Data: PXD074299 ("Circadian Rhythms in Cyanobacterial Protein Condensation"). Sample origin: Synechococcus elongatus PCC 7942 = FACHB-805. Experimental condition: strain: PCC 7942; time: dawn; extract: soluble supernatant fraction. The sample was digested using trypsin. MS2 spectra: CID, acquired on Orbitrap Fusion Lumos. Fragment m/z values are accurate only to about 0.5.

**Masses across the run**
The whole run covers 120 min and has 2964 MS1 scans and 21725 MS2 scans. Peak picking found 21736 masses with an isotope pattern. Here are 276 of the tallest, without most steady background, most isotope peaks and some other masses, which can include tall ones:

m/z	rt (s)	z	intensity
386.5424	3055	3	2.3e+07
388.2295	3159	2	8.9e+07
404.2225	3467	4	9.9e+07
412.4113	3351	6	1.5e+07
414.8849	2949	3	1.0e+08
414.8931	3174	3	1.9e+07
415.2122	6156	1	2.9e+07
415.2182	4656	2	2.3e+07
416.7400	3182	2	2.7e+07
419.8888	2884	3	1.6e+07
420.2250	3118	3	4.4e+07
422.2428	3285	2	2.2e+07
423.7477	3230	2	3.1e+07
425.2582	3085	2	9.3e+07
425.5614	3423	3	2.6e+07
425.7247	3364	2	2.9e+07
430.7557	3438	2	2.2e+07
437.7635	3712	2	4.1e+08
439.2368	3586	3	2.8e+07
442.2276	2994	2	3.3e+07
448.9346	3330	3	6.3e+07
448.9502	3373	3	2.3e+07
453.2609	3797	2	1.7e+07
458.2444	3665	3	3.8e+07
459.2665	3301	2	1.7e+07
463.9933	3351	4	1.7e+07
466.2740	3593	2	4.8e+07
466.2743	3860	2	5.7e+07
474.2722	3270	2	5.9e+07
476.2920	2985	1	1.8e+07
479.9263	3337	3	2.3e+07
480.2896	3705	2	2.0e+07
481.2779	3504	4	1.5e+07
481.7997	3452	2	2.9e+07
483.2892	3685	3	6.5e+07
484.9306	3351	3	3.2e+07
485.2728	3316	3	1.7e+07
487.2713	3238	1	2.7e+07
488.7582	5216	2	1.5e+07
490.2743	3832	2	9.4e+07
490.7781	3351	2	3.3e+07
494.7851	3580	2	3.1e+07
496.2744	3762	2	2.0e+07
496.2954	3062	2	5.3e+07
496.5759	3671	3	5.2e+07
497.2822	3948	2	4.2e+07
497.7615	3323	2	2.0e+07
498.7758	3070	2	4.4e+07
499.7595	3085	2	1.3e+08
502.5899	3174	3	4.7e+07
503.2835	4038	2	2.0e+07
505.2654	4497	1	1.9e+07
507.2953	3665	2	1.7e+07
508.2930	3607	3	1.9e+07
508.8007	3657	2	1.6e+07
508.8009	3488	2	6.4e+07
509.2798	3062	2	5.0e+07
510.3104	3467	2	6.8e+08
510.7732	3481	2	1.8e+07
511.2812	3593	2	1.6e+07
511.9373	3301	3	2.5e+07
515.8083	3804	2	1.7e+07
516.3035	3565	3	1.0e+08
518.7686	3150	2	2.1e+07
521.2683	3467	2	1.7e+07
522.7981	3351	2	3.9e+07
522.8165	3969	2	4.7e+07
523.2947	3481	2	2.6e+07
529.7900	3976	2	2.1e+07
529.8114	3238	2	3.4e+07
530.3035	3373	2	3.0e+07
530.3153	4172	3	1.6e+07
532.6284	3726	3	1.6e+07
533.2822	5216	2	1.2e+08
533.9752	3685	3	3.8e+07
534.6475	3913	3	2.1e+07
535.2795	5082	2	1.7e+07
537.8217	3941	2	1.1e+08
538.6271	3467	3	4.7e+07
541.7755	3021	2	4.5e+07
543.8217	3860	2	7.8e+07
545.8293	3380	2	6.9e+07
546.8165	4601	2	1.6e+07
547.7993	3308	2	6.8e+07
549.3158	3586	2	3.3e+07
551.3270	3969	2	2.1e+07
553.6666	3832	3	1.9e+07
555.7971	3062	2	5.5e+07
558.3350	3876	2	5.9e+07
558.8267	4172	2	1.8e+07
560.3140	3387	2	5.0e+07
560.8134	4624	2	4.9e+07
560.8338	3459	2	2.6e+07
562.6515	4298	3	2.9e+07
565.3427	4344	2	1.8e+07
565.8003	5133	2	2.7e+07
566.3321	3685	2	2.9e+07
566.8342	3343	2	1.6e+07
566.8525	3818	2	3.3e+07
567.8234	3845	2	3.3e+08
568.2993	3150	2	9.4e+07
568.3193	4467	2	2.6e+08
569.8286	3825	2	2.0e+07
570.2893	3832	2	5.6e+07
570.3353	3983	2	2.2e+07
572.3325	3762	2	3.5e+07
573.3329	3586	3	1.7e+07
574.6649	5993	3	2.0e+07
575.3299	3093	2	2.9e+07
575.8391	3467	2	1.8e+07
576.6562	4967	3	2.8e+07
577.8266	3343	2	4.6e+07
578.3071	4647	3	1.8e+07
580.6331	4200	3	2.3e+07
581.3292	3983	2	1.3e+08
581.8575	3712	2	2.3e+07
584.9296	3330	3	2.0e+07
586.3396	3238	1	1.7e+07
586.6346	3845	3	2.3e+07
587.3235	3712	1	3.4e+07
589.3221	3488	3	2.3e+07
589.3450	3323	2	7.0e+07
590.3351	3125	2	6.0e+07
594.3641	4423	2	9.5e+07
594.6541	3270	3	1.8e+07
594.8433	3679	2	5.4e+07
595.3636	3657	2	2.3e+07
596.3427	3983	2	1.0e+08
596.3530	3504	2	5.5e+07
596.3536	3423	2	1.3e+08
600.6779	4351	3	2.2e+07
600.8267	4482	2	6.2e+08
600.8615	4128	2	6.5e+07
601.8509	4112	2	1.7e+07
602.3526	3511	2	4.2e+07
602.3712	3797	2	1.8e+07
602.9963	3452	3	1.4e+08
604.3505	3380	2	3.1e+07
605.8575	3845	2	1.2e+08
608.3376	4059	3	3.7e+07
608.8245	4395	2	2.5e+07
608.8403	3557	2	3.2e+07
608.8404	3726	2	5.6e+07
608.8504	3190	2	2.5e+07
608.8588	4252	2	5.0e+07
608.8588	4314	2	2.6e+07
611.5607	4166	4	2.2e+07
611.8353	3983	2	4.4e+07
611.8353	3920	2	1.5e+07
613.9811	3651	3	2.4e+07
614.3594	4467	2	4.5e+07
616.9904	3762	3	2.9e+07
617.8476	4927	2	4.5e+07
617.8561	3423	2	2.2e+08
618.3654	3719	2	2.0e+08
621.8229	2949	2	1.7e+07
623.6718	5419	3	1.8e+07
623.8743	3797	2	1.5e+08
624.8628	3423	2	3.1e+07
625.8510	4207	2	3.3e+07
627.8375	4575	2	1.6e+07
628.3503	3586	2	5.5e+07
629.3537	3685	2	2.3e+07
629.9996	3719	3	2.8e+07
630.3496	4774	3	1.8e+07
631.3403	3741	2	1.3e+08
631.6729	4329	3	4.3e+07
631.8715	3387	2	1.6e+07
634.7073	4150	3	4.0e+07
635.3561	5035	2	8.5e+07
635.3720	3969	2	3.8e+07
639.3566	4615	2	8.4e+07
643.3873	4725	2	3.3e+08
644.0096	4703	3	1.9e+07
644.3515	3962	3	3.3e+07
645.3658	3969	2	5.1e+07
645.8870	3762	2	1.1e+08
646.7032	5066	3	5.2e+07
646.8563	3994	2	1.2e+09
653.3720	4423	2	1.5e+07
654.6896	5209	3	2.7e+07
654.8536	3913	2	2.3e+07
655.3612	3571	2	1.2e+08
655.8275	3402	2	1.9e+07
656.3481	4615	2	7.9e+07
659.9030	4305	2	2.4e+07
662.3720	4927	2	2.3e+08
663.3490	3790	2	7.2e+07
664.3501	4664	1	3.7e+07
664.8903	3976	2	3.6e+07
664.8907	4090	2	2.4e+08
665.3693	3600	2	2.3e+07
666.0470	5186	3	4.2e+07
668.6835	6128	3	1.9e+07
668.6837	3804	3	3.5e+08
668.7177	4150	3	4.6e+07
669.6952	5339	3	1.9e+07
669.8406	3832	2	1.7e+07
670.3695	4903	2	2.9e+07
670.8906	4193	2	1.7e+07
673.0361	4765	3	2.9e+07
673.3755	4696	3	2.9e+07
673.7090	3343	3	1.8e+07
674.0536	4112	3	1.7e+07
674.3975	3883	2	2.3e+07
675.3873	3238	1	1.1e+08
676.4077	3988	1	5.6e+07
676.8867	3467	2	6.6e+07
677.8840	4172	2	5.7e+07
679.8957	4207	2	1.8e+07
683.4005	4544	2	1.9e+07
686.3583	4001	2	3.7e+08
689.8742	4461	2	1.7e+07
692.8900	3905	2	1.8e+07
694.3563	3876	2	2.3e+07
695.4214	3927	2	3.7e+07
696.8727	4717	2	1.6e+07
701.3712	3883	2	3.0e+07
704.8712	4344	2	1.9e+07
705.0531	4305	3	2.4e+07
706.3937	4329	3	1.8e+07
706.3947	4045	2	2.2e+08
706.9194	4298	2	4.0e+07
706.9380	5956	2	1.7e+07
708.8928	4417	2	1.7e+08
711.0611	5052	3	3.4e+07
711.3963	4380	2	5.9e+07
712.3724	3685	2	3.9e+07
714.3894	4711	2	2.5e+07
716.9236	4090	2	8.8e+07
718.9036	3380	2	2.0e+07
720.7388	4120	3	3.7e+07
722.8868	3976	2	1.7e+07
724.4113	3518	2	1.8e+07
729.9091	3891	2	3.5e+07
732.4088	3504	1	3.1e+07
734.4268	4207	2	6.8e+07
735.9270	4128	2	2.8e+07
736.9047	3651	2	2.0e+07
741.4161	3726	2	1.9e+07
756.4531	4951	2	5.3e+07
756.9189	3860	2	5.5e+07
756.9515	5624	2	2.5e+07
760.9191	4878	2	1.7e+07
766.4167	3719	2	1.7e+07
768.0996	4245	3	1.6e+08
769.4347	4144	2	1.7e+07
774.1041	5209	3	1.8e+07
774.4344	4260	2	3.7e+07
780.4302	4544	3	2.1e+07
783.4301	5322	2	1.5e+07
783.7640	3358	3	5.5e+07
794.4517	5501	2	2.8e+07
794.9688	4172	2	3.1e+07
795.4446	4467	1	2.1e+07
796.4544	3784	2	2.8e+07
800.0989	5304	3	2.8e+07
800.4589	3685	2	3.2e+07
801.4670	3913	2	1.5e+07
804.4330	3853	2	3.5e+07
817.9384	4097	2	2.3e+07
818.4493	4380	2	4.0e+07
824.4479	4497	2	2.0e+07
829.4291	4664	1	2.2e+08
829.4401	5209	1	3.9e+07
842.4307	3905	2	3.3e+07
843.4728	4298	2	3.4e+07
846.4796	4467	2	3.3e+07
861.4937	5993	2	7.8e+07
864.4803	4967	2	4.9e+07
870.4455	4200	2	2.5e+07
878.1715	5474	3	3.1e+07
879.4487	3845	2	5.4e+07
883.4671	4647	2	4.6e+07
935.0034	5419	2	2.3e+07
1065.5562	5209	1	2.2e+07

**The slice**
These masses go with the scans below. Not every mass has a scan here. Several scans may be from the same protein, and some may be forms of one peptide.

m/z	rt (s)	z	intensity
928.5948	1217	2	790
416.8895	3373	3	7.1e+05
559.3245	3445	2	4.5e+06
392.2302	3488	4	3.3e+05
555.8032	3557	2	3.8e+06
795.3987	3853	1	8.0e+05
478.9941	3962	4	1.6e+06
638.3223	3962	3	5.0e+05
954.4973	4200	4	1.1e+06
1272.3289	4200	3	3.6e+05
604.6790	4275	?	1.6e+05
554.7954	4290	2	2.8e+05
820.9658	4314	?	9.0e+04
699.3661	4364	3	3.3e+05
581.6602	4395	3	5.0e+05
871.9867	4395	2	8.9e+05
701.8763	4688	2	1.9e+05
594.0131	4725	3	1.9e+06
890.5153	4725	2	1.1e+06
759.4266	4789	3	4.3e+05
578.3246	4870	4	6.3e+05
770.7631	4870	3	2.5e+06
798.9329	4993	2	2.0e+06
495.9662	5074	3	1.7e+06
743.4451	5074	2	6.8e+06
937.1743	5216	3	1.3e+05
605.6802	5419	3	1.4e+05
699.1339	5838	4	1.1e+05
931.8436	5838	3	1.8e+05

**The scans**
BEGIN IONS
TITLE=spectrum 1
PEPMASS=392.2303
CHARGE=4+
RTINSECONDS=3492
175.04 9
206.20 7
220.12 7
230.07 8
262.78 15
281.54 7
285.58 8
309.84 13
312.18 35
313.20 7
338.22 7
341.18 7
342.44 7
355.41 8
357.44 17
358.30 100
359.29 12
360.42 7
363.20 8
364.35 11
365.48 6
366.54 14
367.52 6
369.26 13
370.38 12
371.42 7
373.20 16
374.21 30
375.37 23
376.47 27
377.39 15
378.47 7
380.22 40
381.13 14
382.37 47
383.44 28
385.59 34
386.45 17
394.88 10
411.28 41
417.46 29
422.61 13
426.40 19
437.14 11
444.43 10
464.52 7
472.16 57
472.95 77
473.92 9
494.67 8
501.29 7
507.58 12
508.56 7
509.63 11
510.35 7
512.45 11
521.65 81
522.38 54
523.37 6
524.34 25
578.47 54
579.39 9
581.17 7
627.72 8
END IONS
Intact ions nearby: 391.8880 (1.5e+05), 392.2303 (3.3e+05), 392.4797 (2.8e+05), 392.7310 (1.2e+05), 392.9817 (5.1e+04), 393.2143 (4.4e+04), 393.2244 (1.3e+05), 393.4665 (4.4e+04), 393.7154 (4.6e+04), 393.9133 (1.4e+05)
Leading candidate: (+229.16)-VRDN(+0.98)EVVLVHR, probability 0.95
Source protein: DUF3386 domain-containing protein (Synpcc7942_2583, Q31K06)
Peak identities:
- y1, 175.04
- y2, 312.18
- y3, 411.28
- y4, 524.34
- y7^2+, 426.40
- b4^2+, 358.30
- b6^2+, 472.16
- b7^2+, 521.65
- b8^2+, 578.47

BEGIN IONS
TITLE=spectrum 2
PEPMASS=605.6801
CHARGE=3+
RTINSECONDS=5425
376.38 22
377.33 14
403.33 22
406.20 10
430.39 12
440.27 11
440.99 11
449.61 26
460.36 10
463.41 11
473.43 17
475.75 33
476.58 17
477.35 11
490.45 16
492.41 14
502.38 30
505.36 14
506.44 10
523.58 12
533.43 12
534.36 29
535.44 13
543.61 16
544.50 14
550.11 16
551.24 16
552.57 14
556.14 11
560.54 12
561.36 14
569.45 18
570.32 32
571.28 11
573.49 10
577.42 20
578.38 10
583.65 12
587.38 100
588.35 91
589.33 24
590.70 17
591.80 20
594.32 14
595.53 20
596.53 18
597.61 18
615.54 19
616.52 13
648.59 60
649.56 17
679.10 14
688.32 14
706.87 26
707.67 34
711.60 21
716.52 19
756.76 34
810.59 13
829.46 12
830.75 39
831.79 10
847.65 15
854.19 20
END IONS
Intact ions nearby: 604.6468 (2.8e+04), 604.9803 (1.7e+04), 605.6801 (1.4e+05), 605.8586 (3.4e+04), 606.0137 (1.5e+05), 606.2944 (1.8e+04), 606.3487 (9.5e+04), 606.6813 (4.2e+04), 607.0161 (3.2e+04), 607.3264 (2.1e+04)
Leading candidate: (+229.16)-VDPAVVSAMTLVVER, probability 0.99
Source protein: Photosystem I assembly BtpA (Synpcc7942_2513, Q31K76)
Peak identities:
- y3, 403.33
- y4, 502.38
- y5, 615.54
- y6, 716.52
- y7, 847.65
- b5, 711.60
- b6, 810.59
- b13^2+, 756.76
- b11-18^2+, 648.59

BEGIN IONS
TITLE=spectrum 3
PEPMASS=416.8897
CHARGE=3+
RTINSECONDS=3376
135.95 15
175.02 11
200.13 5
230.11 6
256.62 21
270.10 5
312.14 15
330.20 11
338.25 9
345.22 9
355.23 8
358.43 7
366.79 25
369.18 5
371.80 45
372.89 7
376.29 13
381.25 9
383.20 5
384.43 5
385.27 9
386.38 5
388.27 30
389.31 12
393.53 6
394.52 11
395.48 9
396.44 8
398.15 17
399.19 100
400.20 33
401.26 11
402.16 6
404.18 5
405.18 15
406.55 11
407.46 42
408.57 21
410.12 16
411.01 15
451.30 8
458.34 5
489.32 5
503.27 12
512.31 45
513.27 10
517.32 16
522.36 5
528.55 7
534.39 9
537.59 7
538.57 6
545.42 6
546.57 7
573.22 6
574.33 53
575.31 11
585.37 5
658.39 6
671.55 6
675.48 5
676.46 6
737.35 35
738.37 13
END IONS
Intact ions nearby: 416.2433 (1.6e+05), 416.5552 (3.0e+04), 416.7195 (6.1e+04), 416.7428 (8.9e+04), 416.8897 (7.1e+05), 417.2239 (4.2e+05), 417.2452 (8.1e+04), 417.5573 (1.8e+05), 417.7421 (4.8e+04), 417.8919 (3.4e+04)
Leading candidate: (+229.16)-SAEGYLSHR, probability 0.99
Source protein: DUF3386 domain-containing protein (Synpcc7942_2583, Q31K06)
Peak identities:
- y1, 175.02
- y2, 312.14
- y3, 399.19
- y3^2+, 200.13
- y4, 512.31
- y4^2+, 256.62
- y5, 675.48
- y5^2+, 338.25
- y6^2+, 366.79
- b2, 388.27
- b3, 517.32
- b4, 574.33
- b5, 737.35
- b5^2+, 369.18
- y3-18, 381.25
- a3, 489.32
- Imm-Y, 135.95
- y3 isotope, 400.20
- y4 isotope, 513.27
- b4 isotope, 575.31
- b5 isotope, 738.37

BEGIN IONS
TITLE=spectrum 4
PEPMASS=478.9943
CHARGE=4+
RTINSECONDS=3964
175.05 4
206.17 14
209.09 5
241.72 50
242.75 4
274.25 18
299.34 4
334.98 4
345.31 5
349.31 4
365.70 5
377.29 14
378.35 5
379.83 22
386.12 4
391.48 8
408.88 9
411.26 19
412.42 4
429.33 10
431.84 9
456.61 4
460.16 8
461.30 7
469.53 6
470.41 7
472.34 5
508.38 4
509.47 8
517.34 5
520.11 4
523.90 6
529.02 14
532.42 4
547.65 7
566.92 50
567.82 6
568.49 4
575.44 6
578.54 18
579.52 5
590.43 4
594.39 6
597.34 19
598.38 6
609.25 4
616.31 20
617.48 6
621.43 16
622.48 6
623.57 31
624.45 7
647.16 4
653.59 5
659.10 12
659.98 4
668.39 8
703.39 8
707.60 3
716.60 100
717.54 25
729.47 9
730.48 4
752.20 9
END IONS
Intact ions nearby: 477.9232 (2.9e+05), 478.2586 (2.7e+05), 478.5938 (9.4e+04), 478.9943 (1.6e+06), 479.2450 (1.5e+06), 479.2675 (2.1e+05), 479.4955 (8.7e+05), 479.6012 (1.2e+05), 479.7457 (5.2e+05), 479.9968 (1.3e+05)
Leading candidate: (+229.16)-DYIHVC(+57.02)DLADAHVR, probability 0.99
Source protein: UDP-glucose 4-epimerase (Synpcc7942_0320, Q31RG7)
Peak identities:
- y2, 274.25
- y3, 411.26
- y3^2+, 206.17
- y4^2+, 241.72
- y5, 597.34
- y6, 668.39
- y9^2+, 529.02
- y10^2+, 578.54
- y11^3+, 431.84
- y12^2+, 703.39
- b1, 345.31
- b2, 508.38
- b3, 621.43
- b4^2+, 379.83
- b5^2+, 429.33
- b7^2+, 566.92
- b8^2+, 623.57
- b9^2+, 659.10
- b10^2+, 716.60
- b11^2+, 752.20
- y3 isotope, 412.42
- y5 isotope, 598.38
- b3 isotope, 622.48

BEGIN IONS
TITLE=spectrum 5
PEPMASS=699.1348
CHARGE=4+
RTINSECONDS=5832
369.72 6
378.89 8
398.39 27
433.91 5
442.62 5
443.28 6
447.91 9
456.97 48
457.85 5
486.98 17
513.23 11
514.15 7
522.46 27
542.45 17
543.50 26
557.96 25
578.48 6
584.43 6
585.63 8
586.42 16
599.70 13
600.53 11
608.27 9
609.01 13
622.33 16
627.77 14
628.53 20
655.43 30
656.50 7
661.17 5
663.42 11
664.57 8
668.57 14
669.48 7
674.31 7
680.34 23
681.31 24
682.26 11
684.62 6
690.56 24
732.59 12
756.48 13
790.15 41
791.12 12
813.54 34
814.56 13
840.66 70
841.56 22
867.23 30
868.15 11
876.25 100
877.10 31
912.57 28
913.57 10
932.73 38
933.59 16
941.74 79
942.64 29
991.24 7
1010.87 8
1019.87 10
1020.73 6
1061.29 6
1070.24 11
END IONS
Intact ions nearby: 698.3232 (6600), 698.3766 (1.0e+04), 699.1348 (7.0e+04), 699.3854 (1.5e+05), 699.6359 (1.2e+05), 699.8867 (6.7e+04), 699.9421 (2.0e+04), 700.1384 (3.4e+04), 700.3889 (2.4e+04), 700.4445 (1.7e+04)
Leading candidate: (+229.16)-VNVLTGVMATDQGLIEGEAHQLLR, probability 0.99
Source protein: Photosystem I assembly BtpA (Synpcc7942_2513, Q31K76)
Peak identities:
- y7^2+, 433.91
- y12^2+, 668.57
- y13^2+, 732.59
- y14^2+, 790.15
- y15^2+, 840.66
- y16^2+, 876.25
- y16^3+, 584.43
- y17^2+, 941.74
- y18^2+, 991.24
- y18^3+, 661.17
- y19^3+, 680.34
- y20^2+, 1070.24
- b2, 443.28
- b3, 542.45
- b4, 655.43
- b5, 756.48
- b6, 813.54
- b7, 912.57
- b7^2+, 456.97
- b4 isotope, 656.50
- b6 isotope, 814.56
- b7 isotope, 913.57

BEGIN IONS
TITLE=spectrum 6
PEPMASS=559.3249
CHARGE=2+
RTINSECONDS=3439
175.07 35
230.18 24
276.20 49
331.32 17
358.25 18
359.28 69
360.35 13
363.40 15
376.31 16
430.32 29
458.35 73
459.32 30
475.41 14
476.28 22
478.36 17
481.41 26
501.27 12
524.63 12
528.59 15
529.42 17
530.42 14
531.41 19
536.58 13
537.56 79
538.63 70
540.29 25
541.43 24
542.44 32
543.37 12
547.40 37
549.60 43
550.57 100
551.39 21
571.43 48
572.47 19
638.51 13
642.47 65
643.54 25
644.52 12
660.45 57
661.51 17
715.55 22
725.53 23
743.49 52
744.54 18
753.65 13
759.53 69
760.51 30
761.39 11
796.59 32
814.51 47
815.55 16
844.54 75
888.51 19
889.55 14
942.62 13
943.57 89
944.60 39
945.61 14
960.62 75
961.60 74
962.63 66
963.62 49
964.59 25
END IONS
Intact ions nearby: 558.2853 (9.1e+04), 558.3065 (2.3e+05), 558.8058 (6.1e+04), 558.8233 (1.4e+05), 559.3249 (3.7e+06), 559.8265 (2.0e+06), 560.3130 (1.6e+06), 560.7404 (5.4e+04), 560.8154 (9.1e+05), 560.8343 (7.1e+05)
Leading candidate: (+229.16)-EVIATAER, probability 0.99
Source protein: UDP-glucose 4-epimerase (Synpcc7942_0320, Q31RG7)
Peak identities:
- y1, 175.07
- y4, 476.28
- y5, 547.40
- y6, 660.45
- y7, 759.53
- b1, 359.28
- b2, 458.35
- b3, 571.43
- b4, 642.47
- b5, 743.49
- b6, 814.51
- b7, 943.57
- y3-17, 358.25
- b5-18, 725.53
- a1, 331.32
- a2, 430.32
- a5, 715.55
- precursor-18^2+, 550.57
- b1 isotope, 360.35
- b2 isotope, 459.32
- b3 isotope, 572.47
- b4 isotope, 643.54
- y6 isotope, 661.51
- b5 isotope, 744.54
- y7 isotope, 760.51
- b6 isotope, 815.55
- b7 isotope, 944.60

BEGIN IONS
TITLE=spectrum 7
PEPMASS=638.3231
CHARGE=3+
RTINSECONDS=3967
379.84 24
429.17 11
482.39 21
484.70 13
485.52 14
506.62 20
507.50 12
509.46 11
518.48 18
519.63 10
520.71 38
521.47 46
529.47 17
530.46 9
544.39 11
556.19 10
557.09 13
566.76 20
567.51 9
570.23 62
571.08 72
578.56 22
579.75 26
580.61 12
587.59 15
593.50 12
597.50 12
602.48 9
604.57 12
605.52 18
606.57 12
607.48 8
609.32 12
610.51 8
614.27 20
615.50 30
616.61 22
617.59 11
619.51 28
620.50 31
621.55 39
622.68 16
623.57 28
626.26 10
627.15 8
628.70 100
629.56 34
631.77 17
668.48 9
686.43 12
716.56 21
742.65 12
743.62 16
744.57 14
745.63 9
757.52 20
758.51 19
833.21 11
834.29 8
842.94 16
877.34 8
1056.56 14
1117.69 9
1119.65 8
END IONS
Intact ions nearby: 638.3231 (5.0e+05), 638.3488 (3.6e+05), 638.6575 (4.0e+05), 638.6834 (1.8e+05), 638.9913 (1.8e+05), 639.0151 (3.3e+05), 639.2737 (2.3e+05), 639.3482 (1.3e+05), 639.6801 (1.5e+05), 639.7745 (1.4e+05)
The same neutral mass as scan 4, at another charge and at about the same time. Shared peaks include scan 4's b3, b4^2+, b7^2+, b8^2+, b10^2+, y5, y6 and y10^2+.
Leading candidate: (+229.16)-DYIHVC(+57.02)DLADAHVR, probability 0.99
Source protein: UDP-glucose 4-epimerase (Synpcc7942_0320, Q31RG7)
Peak identities:
- y4, 482.39
- y5, 597.50
- y6, 668.48
- y9, 1056.56
- y10^2+, 578.56
- b3, 621.55
- b4^2+, 379.84
- b6^2+, 509.46
- b7^2+, 566.76
- b8^2+, 623.57
- b10^2+, 716.56
- a3, 593.50
- b3 isotope, 622.68

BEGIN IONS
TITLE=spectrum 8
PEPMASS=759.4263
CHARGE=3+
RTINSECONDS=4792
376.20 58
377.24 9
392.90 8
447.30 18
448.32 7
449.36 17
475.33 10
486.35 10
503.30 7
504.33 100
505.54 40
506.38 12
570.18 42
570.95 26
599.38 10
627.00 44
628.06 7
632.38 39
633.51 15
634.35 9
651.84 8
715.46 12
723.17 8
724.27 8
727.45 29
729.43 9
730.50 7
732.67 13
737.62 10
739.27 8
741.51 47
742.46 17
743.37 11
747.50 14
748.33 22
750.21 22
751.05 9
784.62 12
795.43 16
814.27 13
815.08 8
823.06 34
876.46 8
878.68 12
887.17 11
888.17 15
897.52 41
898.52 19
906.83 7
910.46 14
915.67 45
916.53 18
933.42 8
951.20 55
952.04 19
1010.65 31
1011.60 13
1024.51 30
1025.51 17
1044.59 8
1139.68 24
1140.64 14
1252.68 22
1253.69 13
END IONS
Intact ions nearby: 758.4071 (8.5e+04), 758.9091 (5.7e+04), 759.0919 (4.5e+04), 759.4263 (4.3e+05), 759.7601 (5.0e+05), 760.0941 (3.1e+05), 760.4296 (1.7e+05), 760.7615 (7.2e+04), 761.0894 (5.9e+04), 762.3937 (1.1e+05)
Leading candidate: (+229.16)-QQLQGLLEINDYQGAK(+229.16), probability 0.99
Source protein: Magnesium transporter MgtE (Synpcc7942_1269, Q31NS0)
Peak identities:
- y1, 376.20
- y2, 447.30
- y3, 504.33
- y4, 632.38
- y5, 795.43
- y6, 910.46
- y7, 1024.51
- b3, 599.38
- b4, 727.45
- b5^2+, 392.90
- b6, 897.52
- b7, 1010.65
- b8, 1139.68
- b8^2+, 570.18
- b9, 1252.68
- b9^2+, 627.00
- b11^2+, 741.51
- b12^2+, 823.06
- b14^2+, 915.67
- b15^2+, 951.20
- b2 or y3-18, 486.35
- b13^2+ or y14-18^2+, 887.17
- y1 isotope, 377.24
- y2 isotope, 448.32
- y4 isotope, 633.51
- b6 isotope, 898.52
- b7 isotope, 1011.60
- y7 isotope, 1025.51
- b8 isotope, 1140.64
- b9 isotope, 1253.69

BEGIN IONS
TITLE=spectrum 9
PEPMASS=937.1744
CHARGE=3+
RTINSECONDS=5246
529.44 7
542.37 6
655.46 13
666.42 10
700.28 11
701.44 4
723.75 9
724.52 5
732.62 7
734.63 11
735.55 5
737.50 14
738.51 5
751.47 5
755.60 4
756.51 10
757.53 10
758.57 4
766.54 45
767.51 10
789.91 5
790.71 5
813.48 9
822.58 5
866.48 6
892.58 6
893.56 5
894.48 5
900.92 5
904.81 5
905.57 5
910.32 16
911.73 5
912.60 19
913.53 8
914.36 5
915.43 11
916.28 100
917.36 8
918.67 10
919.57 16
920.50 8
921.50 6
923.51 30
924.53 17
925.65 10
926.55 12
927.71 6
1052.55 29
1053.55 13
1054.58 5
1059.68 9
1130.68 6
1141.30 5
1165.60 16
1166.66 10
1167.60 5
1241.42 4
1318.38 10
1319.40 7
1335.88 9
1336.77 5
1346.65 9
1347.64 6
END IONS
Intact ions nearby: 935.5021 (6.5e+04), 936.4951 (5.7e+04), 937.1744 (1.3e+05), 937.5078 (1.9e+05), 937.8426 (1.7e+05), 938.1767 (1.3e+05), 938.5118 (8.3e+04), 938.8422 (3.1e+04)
Relative to scan 5, this peptide measures about 15.99 Da heavier. The peaks in common include scan 5's b3, b4, b5, b6, b7 and y13^2+.
Leading candidate: (+229.16)-VNVLTGVM(+15.99)ATDQGLIEGEAHQLLR, probability 0.99
Source protein: Photosystem I assembly BtpA (Synpcc7942_2513, Q31K76)
Peak identities:
- y4, 529.44
- y5, 666.42
- y6, 737.50
- y7, 866.48
- y8, 923.51
- y9, 1052.55
- y10, 1165.60
- y12, 1335.88
- y13^2+, 732.62
- b3, 542.37
- b4, 655.46
- b5, 756.51
- b6, 813.48
- b7, 912.60
- b8, 1059.68
- b9, 1130.68
- b11, 1346.65
- b13^2+, 766.54
- b20^2+, 1141.30
- b23^2+, 1318.38
- y8-18, 905.57
- b13-18^2+, 757.53
- b7 isotope, 913.53
- y8 isotope, 924.53
- y9 isotope, 1053.55
- y10 isotope, 1166.66
- y12 isotope, 1336.77
- b11 isotope, 1347.64

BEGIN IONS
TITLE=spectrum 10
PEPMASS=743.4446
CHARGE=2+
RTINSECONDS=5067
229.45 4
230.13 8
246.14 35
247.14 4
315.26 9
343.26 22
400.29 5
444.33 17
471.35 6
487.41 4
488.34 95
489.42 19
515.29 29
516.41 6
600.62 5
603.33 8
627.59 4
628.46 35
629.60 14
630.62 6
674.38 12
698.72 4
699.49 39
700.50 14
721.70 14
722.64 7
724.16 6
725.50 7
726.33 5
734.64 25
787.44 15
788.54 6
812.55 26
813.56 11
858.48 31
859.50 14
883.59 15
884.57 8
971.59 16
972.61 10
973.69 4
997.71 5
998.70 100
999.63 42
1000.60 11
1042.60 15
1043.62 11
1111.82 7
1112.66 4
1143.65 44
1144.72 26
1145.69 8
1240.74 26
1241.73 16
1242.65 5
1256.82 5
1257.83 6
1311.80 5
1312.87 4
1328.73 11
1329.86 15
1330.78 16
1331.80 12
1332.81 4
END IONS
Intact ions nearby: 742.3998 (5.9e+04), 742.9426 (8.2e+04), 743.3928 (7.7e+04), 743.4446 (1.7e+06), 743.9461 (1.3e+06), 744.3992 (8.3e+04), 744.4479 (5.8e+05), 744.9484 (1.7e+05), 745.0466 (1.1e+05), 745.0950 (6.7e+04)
Leading candidate: (+229.16)-LTAIALADLEAR, probability 0.99
Source protein: DUF3086 domain-containing protein (Synpcc7942_0380, Q31RA7)
Peak identities:
- y2, 246.14
- y4, 488.34
- y5, 603.33
- y6, 674.38
- y7, 787.44
- y8, 858.48
- y9, 971.59
- y10, 1042.60
- y11, 1143.65
- b1, 343.26
- b2, 444.33
- b3, 515.29
- b4, 628.46
- b5, 699.49
- b6, 812.55
- b7, 883.59
- b8, 998.70
- b9, 1111.82
- b10, 1240.74
- b11, 1311.80
- y4-17, 471.35
- a1, 315.26
- a3, 487.41
- precursor-18^2+, 734.64
- y4 isotope, 489.42
- b3 isotope, 516.41
- b4 isotope, 629.60
- b5 isotope, 700.50
- y7 isotope, 788.54
- b6 isotope, 813.56
- y8 isotope, 859.50
- b7 isotope, 884.57
- y9 isotope, 972.61
- b8 isotope, 999.63
- y10 isotope, 1043.62
- b9 isotope, 1112.66
- y11 isotope, 1144.72
- b10 isotope, 1241.73
- b11 isotope, 1312.87

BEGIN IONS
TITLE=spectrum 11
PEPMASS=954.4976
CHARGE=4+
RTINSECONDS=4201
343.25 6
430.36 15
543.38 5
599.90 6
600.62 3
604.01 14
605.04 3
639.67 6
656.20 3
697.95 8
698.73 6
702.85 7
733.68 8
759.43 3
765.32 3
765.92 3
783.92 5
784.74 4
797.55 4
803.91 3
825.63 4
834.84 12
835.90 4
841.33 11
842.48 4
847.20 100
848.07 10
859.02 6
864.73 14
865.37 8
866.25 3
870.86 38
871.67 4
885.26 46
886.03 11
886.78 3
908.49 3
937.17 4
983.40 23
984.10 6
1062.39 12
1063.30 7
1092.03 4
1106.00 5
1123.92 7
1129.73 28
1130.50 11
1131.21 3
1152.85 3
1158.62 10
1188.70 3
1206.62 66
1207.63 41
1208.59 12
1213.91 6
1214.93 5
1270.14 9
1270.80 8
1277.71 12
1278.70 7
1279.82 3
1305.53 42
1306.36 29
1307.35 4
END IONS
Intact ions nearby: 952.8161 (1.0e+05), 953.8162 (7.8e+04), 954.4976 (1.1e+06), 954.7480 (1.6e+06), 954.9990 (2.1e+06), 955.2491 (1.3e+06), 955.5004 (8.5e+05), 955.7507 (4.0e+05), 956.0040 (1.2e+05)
Leading candidate: (+229.16)-TSDRPPITTPVATTTPVSASTNLAPSNDSYLSPAR, probability 0.90
Source protein: Ribonuclease, Rne/Rng family (Synpcc7942_0878, Q31PW1)
Peak identities:
- y3, 343.25
- y4, 430.36
- y5, 543.38
- y8, 908.49
- y11, 1206.62
- y11^2+, 604.01
- y12, 1277.71
- y16^2+, 847.20
- b9^2+, 599.90
- b11^2+, 697.95
- b12^2+, 733.68
- b14^2+, 834.84
- b15^2+, 885.26
- b17^2+, 983.40
- b19^2+, 1062.39
- b23^2+, 1270.14
- b24^2+, 1305.53
- y11-18, 1188.70
- y11 isotope, 1207.63

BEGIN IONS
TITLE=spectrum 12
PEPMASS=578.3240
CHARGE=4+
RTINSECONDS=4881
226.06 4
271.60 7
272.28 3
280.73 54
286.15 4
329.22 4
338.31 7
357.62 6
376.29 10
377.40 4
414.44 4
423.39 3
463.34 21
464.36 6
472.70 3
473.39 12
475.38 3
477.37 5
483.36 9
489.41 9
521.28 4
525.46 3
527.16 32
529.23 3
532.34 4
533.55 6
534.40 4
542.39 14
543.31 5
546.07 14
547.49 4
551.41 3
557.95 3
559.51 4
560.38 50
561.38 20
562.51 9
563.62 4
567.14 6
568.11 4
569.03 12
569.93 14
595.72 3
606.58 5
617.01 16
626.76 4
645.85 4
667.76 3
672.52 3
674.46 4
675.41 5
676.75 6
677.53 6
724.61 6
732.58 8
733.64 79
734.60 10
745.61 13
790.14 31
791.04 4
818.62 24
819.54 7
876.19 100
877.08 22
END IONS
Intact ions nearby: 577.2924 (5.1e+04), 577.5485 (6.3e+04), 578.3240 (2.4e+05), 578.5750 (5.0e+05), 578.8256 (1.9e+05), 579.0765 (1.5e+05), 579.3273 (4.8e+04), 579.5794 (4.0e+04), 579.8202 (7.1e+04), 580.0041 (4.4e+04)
Leading candidate: (+229.16)-YFRPTEVETLLGDPSK(+229.16), probability 0.99
Source protein: GDP-mannose 4,6-dehydratase (gmd, Q31NJ7)
Peak identities:
- y1, 376.29
- y2, 463.34
- y3, 560.38
- y3^2+, 280.73
- y4, 675.41
- y5, 732.58
- b10^2+, 733.64
- b11^2+, 790.14
- b12^2+, 818.62
- b13^2+, 876.19
- y3-18, 542.39
- y1 isotope, 377.40
- y2 isotope, 464.36
- y3 isotope, 561.38

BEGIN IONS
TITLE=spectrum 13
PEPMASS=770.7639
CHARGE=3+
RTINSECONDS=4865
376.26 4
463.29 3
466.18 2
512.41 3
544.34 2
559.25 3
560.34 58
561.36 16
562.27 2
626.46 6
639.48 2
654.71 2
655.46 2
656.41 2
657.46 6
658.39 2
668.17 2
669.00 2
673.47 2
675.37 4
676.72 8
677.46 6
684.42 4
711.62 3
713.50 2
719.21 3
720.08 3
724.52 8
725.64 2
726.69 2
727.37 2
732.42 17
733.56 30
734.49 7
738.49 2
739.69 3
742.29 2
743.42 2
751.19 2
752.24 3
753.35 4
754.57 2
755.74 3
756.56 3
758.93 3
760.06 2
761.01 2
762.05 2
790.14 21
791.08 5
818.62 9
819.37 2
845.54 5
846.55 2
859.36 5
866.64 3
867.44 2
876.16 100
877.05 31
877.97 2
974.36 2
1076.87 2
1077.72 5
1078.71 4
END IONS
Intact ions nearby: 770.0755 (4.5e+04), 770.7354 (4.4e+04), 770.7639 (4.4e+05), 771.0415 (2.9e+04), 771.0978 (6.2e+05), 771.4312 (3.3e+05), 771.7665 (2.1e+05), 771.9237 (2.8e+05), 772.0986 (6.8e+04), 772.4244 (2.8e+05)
Same neutral mass as scan 12, in a different charge state and at about the same time. The peaks in common include that scan's b11^2+, b12^2+, b13^2+, y1, y2, y3, y4 and y5.
Leading candidate: (+229.16)-YFRPTEVETLLGDPSK(+229.16), probability 0.99
Source protein: GDP-mannose 4,6-dehydratase (gmd, Q31NJ7)
Peak identities:
- y1, 376.26
- y2, 463.29
- y3, 560.34
- y4, 675.37
- y5, 732.42
- y6, 845.54
- b8^2+, 626.46
- b10^2+, 733.56
- b11^2+, 790.14
- b12^2+, 818.62
- b13^2+, 876.16
- y4-18, 657.46
- y3 isotope, 561.36
- y4-18 isotope, 658.39
- y6 isotope, 846.55

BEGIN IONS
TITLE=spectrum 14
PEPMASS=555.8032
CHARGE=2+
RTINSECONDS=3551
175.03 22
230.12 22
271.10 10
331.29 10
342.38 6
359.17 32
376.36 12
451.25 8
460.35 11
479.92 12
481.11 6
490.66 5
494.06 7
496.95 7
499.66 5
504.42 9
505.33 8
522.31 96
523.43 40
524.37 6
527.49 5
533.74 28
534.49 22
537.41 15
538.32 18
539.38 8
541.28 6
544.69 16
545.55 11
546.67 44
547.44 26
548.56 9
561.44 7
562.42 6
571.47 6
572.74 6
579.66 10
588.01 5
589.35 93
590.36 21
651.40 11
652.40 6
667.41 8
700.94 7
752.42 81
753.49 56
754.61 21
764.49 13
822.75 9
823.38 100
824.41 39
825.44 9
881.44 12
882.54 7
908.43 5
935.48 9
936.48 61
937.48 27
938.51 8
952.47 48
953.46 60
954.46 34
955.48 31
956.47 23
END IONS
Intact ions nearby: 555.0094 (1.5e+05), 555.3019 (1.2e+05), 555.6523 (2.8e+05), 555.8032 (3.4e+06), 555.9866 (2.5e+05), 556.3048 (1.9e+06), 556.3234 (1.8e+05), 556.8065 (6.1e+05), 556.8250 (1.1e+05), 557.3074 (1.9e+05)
Leading candidate: (+229.16)-ETEYALR, probability 0.99
Source protein: Zinc metalloprotease (Synpcc7942_0448, Q31R39)
Peak identities:
- y1, 175.03
- y4, 522.31
- y5, 651.40
- y6, 752.42
- b2, 460.35
- b3, 589.35
- b5, 823.38
- b6, 936.48
- a1, 331.29
- a3, 561.44
- a6, 908.43
- b1 or y3, 359.17
- precursor-18^2+, 546.67
- y4 isotope, 523.43
- b3 isotope, 590.36
- b5 isotope, 824.41
- b6 isotope, 937.48

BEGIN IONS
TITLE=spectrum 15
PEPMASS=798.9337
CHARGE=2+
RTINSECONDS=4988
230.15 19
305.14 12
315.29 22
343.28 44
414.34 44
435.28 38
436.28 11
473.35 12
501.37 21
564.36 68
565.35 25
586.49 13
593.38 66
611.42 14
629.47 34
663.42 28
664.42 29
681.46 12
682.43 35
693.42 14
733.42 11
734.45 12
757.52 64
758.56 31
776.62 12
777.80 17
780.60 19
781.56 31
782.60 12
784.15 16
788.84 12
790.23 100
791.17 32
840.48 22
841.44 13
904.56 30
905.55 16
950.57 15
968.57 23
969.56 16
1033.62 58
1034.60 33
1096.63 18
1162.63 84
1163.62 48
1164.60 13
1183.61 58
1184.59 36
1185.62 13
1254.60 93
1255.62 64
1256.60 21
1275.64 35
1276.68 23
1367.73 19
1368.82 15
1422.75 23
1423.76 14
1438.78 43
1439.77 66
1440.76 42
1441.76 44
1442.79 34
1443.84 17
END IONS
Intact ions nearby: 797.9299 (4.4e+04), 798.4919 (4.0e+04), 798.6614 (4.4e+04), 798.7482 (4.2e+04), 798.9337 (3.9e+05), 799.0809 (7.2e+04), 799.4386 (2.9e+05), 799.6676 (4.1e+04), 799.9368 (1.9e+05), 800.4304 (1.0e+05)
Leading candidate: (+229.16)-LASQQFEEIFR, probability 0.99
Source protein: Zinc metalloprotease (Synpcc7942_0448, Q31R39)
Peak identities:
- y3, 435.28
- y4, 564.36
- y5, 693.42
- y6, 840.48
- y7, 968.57
- y8, 1096.63
- y9, 1183.61
- y10, 1254.60
- b1, 343.28
- b2, 414.34
- b3, 501.37
- b4, 629.47
- b5, 757.52
- b6, 904.56
- b7, 1033.62
- b8, 1162.63
- b9, 1275.64
- b10, 1422.75
- y2-17, 305.14
- y7-18, 950.57
- b4-18, 611.42
- a1, 315.29
- a3, 473.35
- precursor-18^2+, 790.23
- y3 isotope, 436.28
- y4 isotope, 565.35
- b5 isotope, 758.56
- y6 isotope, 841.44
- b6 isotope, 905.55
- y7 isotope, 969.56
- b7 isotope, 1034.60
- b8 isotope, 1163.62
- y9 isotope, 1184.59
- y10 isotope, 1255.62
- b9 isotope, 1276.68
- b10 isotope, 1423.76

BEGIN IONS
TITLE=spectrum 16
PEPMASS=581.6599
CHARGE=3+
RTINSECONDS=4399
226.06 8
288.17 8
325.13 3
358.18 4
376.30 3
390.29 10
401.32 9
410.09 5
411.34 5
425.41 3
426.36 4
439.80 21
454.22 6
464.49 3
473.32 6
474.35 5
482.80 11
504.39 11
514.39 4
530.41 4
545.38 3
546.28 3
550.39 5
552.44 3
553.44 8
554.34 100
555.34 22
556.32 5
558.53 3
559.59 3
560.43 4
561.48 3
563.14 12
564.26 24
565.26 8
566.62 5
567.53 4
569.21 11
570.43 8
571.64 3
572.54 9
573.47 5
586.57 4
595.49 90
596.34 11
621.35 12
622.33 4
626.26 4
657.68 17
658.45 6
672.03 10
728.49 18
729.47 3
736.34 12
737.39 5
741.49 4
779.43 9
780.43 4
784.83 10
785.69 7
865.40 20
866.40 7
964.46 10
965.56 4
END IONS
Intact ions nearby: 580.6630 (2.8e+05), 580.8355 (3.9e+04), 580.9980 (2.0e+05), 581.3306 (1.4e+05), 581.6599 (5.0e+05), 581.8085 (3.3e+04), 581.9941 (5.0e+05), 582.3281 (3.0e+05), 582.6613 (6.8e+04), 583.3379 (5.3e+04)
Leading candidate: (+229.16)-GAPVPQVEN(+0.98)GYLLR, probability 0.95
Source protein: Metallo-beta-lactamase domain-containing protein (Synpcc7942_0805, Q31Q32)
Peak identities:
- y2, 288.17
- y3, 401.32
- y4, 564.26
- y5, 621.35
- y6, 736.34
- y7, 865.40
- y8, 964.46
- y8^2+, 482.80
- y10^2+, 595.49
- b2, 358.18
- b4, 554.34
- b6, 779.43
- b6^2+, 390.29
- b7^2+, 439.80
- b8^2+, 504.39
- b11^2+, 672.03
- b12^2+, 728.49
- b13^2+, 784.83
- y4-18, 546.28
- b4 isotope, 555.34
- y4 isotope, 565.26
- y5 isotope, 622.33
- y6 isotope, 737.39
- b6 isotope, 780.43
- y7 isotope, 866.40
- y8 isotope, 965.56

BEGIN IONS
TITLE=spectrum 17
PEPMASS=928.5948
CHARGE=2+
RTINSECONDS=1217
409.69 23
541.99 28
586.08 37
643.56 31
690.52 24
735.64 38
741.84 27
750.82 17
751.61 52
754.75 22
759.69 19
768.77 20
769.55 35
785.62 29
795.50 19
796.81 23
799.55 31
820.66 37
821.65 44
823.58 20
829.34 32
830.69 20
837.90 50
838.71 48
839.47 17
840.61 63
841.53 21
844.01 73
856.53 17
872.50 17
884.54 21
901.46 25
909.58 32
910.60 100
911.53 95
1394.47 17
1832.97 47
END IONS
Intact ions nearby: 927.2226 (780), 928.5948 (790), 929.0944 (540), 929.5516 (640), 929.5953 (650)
Leading candidate: none found

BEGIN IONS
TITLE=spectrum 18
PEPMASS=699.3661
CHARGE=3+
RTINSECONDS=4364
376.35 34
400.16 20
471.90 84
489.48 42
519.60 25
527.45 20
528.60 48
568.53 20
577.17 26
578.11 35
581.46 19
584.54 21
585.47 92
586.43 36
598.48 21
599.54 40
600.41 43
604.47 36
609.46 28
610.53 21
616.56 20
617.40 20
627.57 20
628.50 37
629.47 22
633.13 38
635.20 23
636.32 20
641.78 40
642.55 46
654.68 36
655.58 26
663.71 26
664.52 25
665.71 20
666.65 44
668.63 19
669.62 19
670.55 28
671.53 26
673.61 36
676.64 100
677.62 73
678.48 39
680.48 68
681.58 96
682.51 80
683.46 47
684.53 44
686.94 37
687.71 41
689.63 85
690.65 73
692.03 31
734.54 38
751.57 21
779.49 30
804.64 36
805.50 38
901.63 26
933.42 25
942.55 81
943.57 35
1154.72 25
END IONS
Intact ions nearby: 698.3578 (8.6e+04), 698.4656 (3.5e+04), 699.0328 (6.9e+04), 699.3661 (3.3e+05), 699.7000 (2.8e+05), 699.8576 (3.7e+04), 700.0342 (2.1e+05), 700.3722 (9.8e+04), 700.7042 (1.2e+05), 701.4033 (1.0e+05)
Leading candidate: (+229.16)-LVYEAHNC(+57.02)EFDLK(+229.16), probability 0.99
Source protein: Glycosyltransferase (Synpcc7942_1901, Q31LY8)
Peak identities:
- y1, 376.35
- y2, 489.48
- y3, 604.47
- y4, 751.57
- y7, 1154.72
- y7^2+, 578.11
- y12^3+, 585.47
- b4, 734.54
- b5, 805.50
- b6, 942.55
- b6^2+, 471.90
- b9^2+, 673.61
- b11^2+, 804.64
- b6 isotope, 943.57

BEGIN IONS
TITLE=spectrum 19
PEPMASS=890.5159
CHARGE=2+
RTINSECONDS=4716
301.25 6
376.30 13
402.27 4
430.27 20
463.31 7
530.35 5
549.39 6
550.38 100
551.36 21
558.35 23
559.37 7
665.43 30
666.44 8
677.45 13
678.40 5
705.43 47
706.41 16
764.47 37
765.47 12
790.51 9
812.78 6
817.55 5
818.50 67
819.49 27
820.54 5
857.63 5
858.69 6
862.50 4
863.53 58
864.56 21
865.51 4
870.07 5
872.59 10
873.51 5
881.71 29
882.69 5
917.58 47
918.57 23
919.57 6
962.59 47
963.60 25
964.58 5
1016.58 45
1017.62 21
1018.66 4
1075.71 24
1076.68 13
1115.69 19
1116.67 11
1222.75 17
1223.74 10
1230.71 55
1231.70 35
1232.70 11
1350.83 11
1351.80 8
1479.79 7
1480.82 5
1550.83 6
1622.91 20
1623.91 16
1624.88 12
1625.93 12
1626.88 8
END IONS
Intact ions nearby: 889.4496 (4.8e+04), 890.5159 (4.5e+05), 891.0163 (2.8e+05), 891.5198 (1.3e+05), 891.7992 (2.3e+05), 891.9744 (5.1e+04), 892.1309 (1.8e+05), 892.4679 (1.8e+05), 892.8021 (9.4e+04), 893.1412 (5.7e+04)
Leading candidate: (+229.16)-AEQFIVVVDSSK(+229.16), probability 0.99
Source protein: Ribose-5-phosphate isomerase A (rpiA, Q5N3J1)
Peak identities:
- y1, 376.30
- y2, 463.31
- y3, 550.38
- y4, 665.43
- y5, 764.47
- y6, 863.53
- y7, 962.59
- y8, 1075.71
- y9, 1222.75
- y10, 1350.83
- y11, 1479.79
- b1, 301.25
- b2, 430.27
- b3, 558.35
- b4, 705.43
- b5, 818.50
- b6, 917.58
- b7, 1016.58
- b8, 1115.69
- b9, 1230.71
- a2, 402.27
- a3, 530.35
- a4, 677.45
- a5, 790.51
- precursor-18^2+, 881.71
- y3 isotope, 551.36
- b3 isotope, 559.37
- y4 isotope, 666.44
- b4 isotope, 706.41
- y5 isotope, 765.47
- b5 isotope, 819.49
- y6 isotope, 864.56
- b6 isotope, 918.57
- y7 isotope, 963.60
- b7 isotope, 1017.62
- y8 isotope, 1076.68
- b8 isotope, 1116.67
- y9 isotope, 1223.74
- b9 isotope, 1231.70
- y10 isotope, 1351.80
- y11 isotope, 1480.82

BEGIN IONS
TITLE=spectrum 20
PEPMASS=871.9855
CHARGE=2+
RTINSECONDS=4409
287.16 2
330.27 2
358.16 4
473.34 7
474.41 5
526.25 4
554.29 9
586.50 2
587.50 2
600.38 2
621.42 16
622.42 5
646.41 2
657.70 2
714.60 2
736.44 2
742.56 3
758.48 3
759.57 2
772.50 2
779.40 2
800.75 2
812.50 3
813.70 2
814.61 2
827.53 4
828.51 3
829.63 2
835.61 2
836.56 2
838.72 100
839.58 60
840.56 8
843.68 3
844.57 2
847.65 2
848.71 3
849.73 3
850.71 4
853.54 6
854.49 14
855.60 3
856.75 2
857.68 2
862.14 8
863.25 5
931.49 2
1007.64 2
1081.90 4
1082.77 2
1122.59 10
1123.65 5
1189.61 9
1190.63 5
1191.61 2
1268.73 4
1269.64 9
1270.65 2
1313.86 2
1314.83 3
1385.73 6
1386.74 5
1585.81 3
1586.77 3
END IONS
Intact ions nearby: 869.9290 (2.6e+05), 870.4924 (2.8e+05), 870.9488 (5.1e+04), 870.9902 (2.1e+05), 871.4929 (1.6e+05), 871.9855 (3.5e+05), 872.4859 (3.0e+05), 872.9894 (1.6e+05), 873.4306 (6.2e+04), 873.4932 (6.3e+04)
The same neutral mass as scan 16, in a different charge state and at about the same time. Recurring here: scan 16's b2, b4, y5 and y6.
Leading candidate: (+229.16)-GAPVPQVEN(+0.98)GYLLR, probability 0.70
Source protein: Metallo-beta-lactamase domain-containing protein (Synpcc7942_0805, Q31Q32), if the peptide is right
Peak identities:
- y5, 621.42
- y6, 736.44
- y10, 1189.61
- y12, 1385.73
- b1, 287.16
- b2, 358.16
- b4, 554.29
- b8, 1007.64
- b9, 1122.59
- a2, 330.27
- a4, 526.25
- y5 isotope, 622.42
- b9 isotope, 1123.65
- y10 isotope, 1190.63
- y12 isotope, 1386.74

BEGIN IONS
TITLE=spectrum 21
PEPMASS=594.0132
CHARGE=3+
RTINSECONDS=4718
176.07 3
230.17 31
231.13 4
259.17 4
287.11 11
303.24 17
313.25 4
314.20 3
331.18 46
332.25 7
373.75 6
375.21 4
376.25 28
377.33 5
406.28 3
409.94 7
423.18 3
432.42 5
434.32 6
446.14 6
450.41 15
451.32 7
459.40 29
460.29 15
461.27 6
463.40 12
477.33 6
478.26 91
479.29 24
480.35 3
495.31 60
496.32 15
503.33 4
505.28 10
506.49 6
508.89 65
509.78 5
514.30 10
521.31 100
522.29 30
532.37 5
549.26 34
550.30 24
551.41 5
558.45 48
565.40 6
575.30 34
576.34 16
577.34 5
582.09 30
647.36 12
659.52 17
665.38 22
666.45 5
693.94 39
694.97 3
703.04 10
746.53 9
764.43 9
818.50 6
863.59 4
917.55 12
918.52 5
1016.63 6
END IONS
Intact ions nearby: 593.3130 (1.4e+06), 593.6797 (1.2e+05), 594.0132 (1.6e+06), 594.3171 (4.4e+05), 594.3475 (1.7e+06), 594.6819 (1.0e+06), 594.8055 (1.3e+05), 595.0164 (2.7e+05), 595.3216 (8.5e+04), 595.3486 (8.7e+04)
Same neutral mass as scan 19, at another charge and at about the same time. Shared peaks include that scan's b5, b6, b7, y1, y2, y4, y5 and y6.
Leading candidate: (+229.16)-AEQFIVVVDSSK(+229.16), probability 0.99
Source protein: Ribose-5-phosphate isomerase A (rpiA, Q5N3J1)
Peak identities:
- y1, 376.25
- y2, 463.40
- y4, 665.38
- y5, 764.43
- y6, 863.59
- y6^2+, 432.42
- b5, 818.50
- b6, 917.55
- b6^2+, 459.40
- b7, 1016.63
- b7^2+, 508.89
- b8^2+, 558.45
- b10^2+, 659.52
- b11^2+, 703.04
- y3-18, 532.37
- y4-18, 647.36
- y5-18, 746.53
- b6-18^2+, 450.41
- b8-18^2+, 549.26
- b11-18^2+, 693.94
- y1 isotope, 377.33
- y4 isotope, 666.45
- b6 isotope, 918.52

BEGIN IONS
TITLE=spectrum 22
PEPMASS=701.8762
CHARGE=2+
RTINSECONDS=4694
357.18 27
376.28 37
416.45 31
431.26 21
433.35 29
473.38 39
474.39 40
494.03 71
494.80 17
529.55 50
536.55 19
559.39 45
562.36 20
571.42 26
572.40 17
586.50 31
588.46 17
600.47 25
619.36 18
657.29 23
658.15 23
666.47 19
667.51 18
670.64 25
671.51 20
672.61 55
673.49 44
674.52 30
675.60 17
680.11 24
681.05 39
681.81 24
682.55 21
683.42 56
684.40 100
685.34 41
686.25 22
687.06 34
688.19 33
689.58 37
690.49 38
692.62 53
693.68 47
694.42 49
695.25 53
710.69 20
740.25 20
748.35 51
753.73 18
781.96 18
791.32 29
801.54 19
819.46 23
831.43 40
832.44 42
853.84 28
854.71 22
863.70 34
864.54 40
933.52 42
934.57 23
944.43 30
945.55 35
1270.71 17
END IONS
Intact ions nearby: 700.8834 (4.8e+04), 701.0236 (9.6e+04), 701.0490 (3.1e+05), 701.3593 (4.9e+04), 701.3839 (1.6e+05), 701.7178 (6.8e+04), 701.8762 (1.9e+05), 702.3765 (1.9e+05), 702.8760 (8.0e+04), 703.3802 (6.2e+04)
Leading candidate: NELINFLQQQR, probability 0.80
Source protein: Nitrate import ATP-binding protein NrtC (nrtC, P38045), if the peptide is right
Peak identities:
- y3, 431.26
- y4, 559.39
- y5, 672.61
- y6, 819.46
- y7, 933.52
- b3, 357.18
- y10-18, 1270.71
- precursor-18^2+, 692.62
- y7 isotope, 934.57

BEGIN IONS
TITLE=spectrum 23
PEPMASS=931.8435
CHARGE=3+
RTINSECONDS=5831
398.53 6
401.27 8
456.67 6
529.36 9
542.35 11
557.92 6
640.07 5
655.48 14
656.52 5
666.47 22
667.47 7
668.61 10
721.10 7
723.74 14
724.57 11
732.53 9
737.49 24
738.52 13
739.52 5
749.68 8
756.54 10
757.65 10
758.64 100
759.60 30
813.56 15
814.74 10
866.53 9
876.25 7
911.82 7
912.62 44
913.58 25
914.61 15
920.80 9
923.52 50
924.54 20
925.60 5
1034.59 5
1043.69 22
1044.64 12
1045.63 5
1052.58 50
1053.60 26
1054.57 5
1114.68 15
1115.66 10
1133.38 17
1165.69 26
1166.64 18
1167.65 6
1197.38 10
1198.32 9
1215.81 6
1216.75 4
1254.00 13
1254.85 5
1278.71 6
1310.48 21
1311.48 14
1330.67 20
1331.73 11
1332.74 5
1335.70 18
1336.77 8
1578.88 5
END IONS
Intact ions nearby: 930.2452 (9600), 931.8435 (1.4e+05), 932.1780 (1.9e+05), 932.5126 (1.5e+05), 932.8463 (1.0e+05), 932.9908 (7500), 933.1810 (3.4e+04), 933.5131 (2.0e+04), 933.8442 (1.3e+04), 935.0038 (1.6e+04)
The same neutral mass as scan 5, in a different charge state and at about the same time. Recurring here: that scan's b3, b4, b5, b6, b7, y12^2+, y13^2+ and y16^2+.
Leading candidate: (+229.16)-VNVLTGVMATDQGLIEGEAHQLLR, probability 0.99
Source protein: Photosystem I assembly BtpA (Synpcc7942_2513, Q31K76)
Peak identities:
- y3, 401.27
- y4, 529.36
- y5, 666.47
- y6, 737.49
- y7, 866.53
- y8, 923.52
- y9, 1052.58
- y10, 1165.69
- y11, 1278.71
- y11^2+, 640.07
- y12, 1335.70
- y12^2+, 668.61
- y13^2+, 732.53
- y14, 1578.88
- y16^2+, 876.25
- b3, 542.35
- b4, 655.48
- b5, 756.54
- b6, 813.56
- b7, 912.62
- b8, 1043.69
- b9, 1114.68
- b9^2+, 557.92
- b10, 1215.81
- b11, 1330.67
- b13^2+, 758.64
- b20^2+, 1133.38
- b21^2+, 1197.38
- b22^2+, 1254.00
- b23^2+, 1310.48
- y9-18, 1034.59
- b12-18^2+, 721.10
- b13-18^2+, 749.68
- b4 isotope, 656.52
- y5 isotope, 667.47
- b7 isotope, 913.58
- y8 isotope, 924.54
- b8 isotope, 1044.64
- y9 isotope, 1053.60
- b9 isotope, 1115.66
- y10 isotope, 1166.64
- b10 isotope, 1216.75
- b11 isotope, 1331.73
- y12 isotope, 1336.77

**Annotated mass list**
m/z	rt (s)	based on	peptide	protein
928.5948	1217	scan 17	unlabelled	-
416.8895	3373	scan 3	(+229.16)-SAEGYLSHR	DUF3386 domain-containing protein (Q31K06)
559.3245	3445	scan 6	(+229.16)-EVIATAER	UDP-glucose 4-epimerase (Q31RG7)
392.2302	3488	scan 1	(+229.16)-VRDN(+0.98)EVVLVHR	DUF3386 domain-containing protein (Q31K06)
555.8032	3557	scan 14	(+229.16)-ETEYALR	Zinc metalloprotease (Q31R39)
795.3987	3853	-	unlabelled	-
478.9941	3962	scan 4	(+229.16)-DYIHVC(+57.02)DLADAHVR	UDP-glucose 4-epimerase (Q31RG7)
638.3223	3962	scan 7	(+229.16)-DYIHVC(+57.02)DLADAHVR	UDP-glucose 4-epimerase (Q31RG7)
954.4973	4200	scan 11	(+229.16)-TSDRPPITTPVATTTPVSASTNLAPSNDSYLSPAR	Ribonuclease, Rne/Rng family (Q31PW1)
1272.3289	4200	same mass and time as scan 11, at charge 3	(+229.16)-TSDRPPITTPVATTTPVSASTNLAPSNDSYLSPAR	Ribonuclease, Rne/Rng family (Q31PW1)
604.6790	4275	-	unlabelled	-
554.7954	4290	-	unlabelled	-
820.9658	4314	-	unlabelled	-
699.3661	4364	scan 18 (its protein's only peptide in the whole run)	(+229.16)-LVYEAHNC(+57.02)EFDLK(+229.16)	Glycosyltransferase (Q31LY8) (rests on one peptide)
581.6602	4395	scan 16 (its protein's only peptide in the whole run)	(+229.16)-GAPVPQVEN(+0.98)GYLLR	Metallo-beta-lactamase domain-containing protein (Q31Q32) (rests on one peptide)
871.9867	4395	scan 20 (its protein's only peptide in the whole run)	(+229.16)-GAPVPQVEN(+0.98)GYLLR (uncertain)	Metallo-beta-lactamase domain-containing protein (Q31Q32), if the peptide is right (rests on one peptide)
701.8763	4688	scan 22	NELINFLQQQR (uncertain)	nrtC, if the peptide is right
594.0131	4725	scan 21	(+229.16)-AEQFIVVVDSSK(+229.16)	rpiA
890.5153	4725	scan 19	(+229.16)-AEQFIVVVDSSK(+229.16)	rpiA
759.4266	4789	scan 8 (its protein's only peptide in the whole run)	(+229.16)-QQLQGLLEINDYQGAK(+229.16)	Magnesium transporter MgtE (Q31NS0) (rests on one peptide)
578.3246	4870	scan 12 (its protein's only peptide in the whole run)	(+229.16)-YFRPTEVETLLGDPSK(+229.16)	gmd (rests on one peptide)
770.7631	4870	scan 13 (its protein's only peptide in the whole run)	(+229.16)-YFRPTEVETLLGDPSK(+229.16)	gmd (rests on one peptide)
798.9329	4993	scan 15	(+229.16)-LASQQFEEIFR	Zinc metalloprotease (Q31R39)
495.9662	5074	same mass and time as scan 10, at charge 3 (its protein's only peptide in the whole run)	(+229.16)-LTAIALADLEAR	DUF3086 domain-containing protein (Q31RA7) (rests on one peptide)
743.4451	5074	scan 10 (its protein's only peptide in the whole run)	(+229.16)-LTAIALADLEAR	DUF3086 domain-containing protein (Q31RA7) (rests on one peptide)
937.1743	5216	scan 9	(+229.16)-VNVLTGVM(+15.99)ATDQGLIEGEAHQLLR	Photosystem I assembly BtpA (Q31K76)
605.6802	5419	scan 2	(+229.16)-VDPAVVSAMTLVVER	Photosystem I assembly BtpA (Q31K76)
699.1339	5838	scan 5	(+229.16)-VNVLTGVMATDQGLIEGEAHQLLR	Photosystem I assembly BtpA (Q31K76)
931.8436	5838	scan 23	(+229.16)-VNVLTGVMATDQGLIEGEAHQLLR	Photosystem I assembly BtpA (Q31K76)

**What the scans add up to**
- Scans 1 and 3: 2 peptides of DUF3386 domain-containing protein (Synpcc7942_2583, Q31K06). These scans cover residues 119-129 and 146-154 of its 210 residues.
- Scans 2, 5, 9 and 23: 2 peptides of Photosystem I assembly BtpA (Synpcc7942_2513, Q31K76). These scans cover residues 76-90 and 125-148 of its 294 residues.
- Scans 4, 6 and 7: 2 peptides of UDP-glucose 4-epimerase (Synpcc7942_0320, Q31RG7). These scans cover residues 227-240 and 266-273 of its 332 residues.
- Scans 14 and 15: 2 peptides of Zinc metalloprotease (Synpcc7942_0448, Q31R39). These scans cover residues 50-56 and 233-243 of its 364 residues.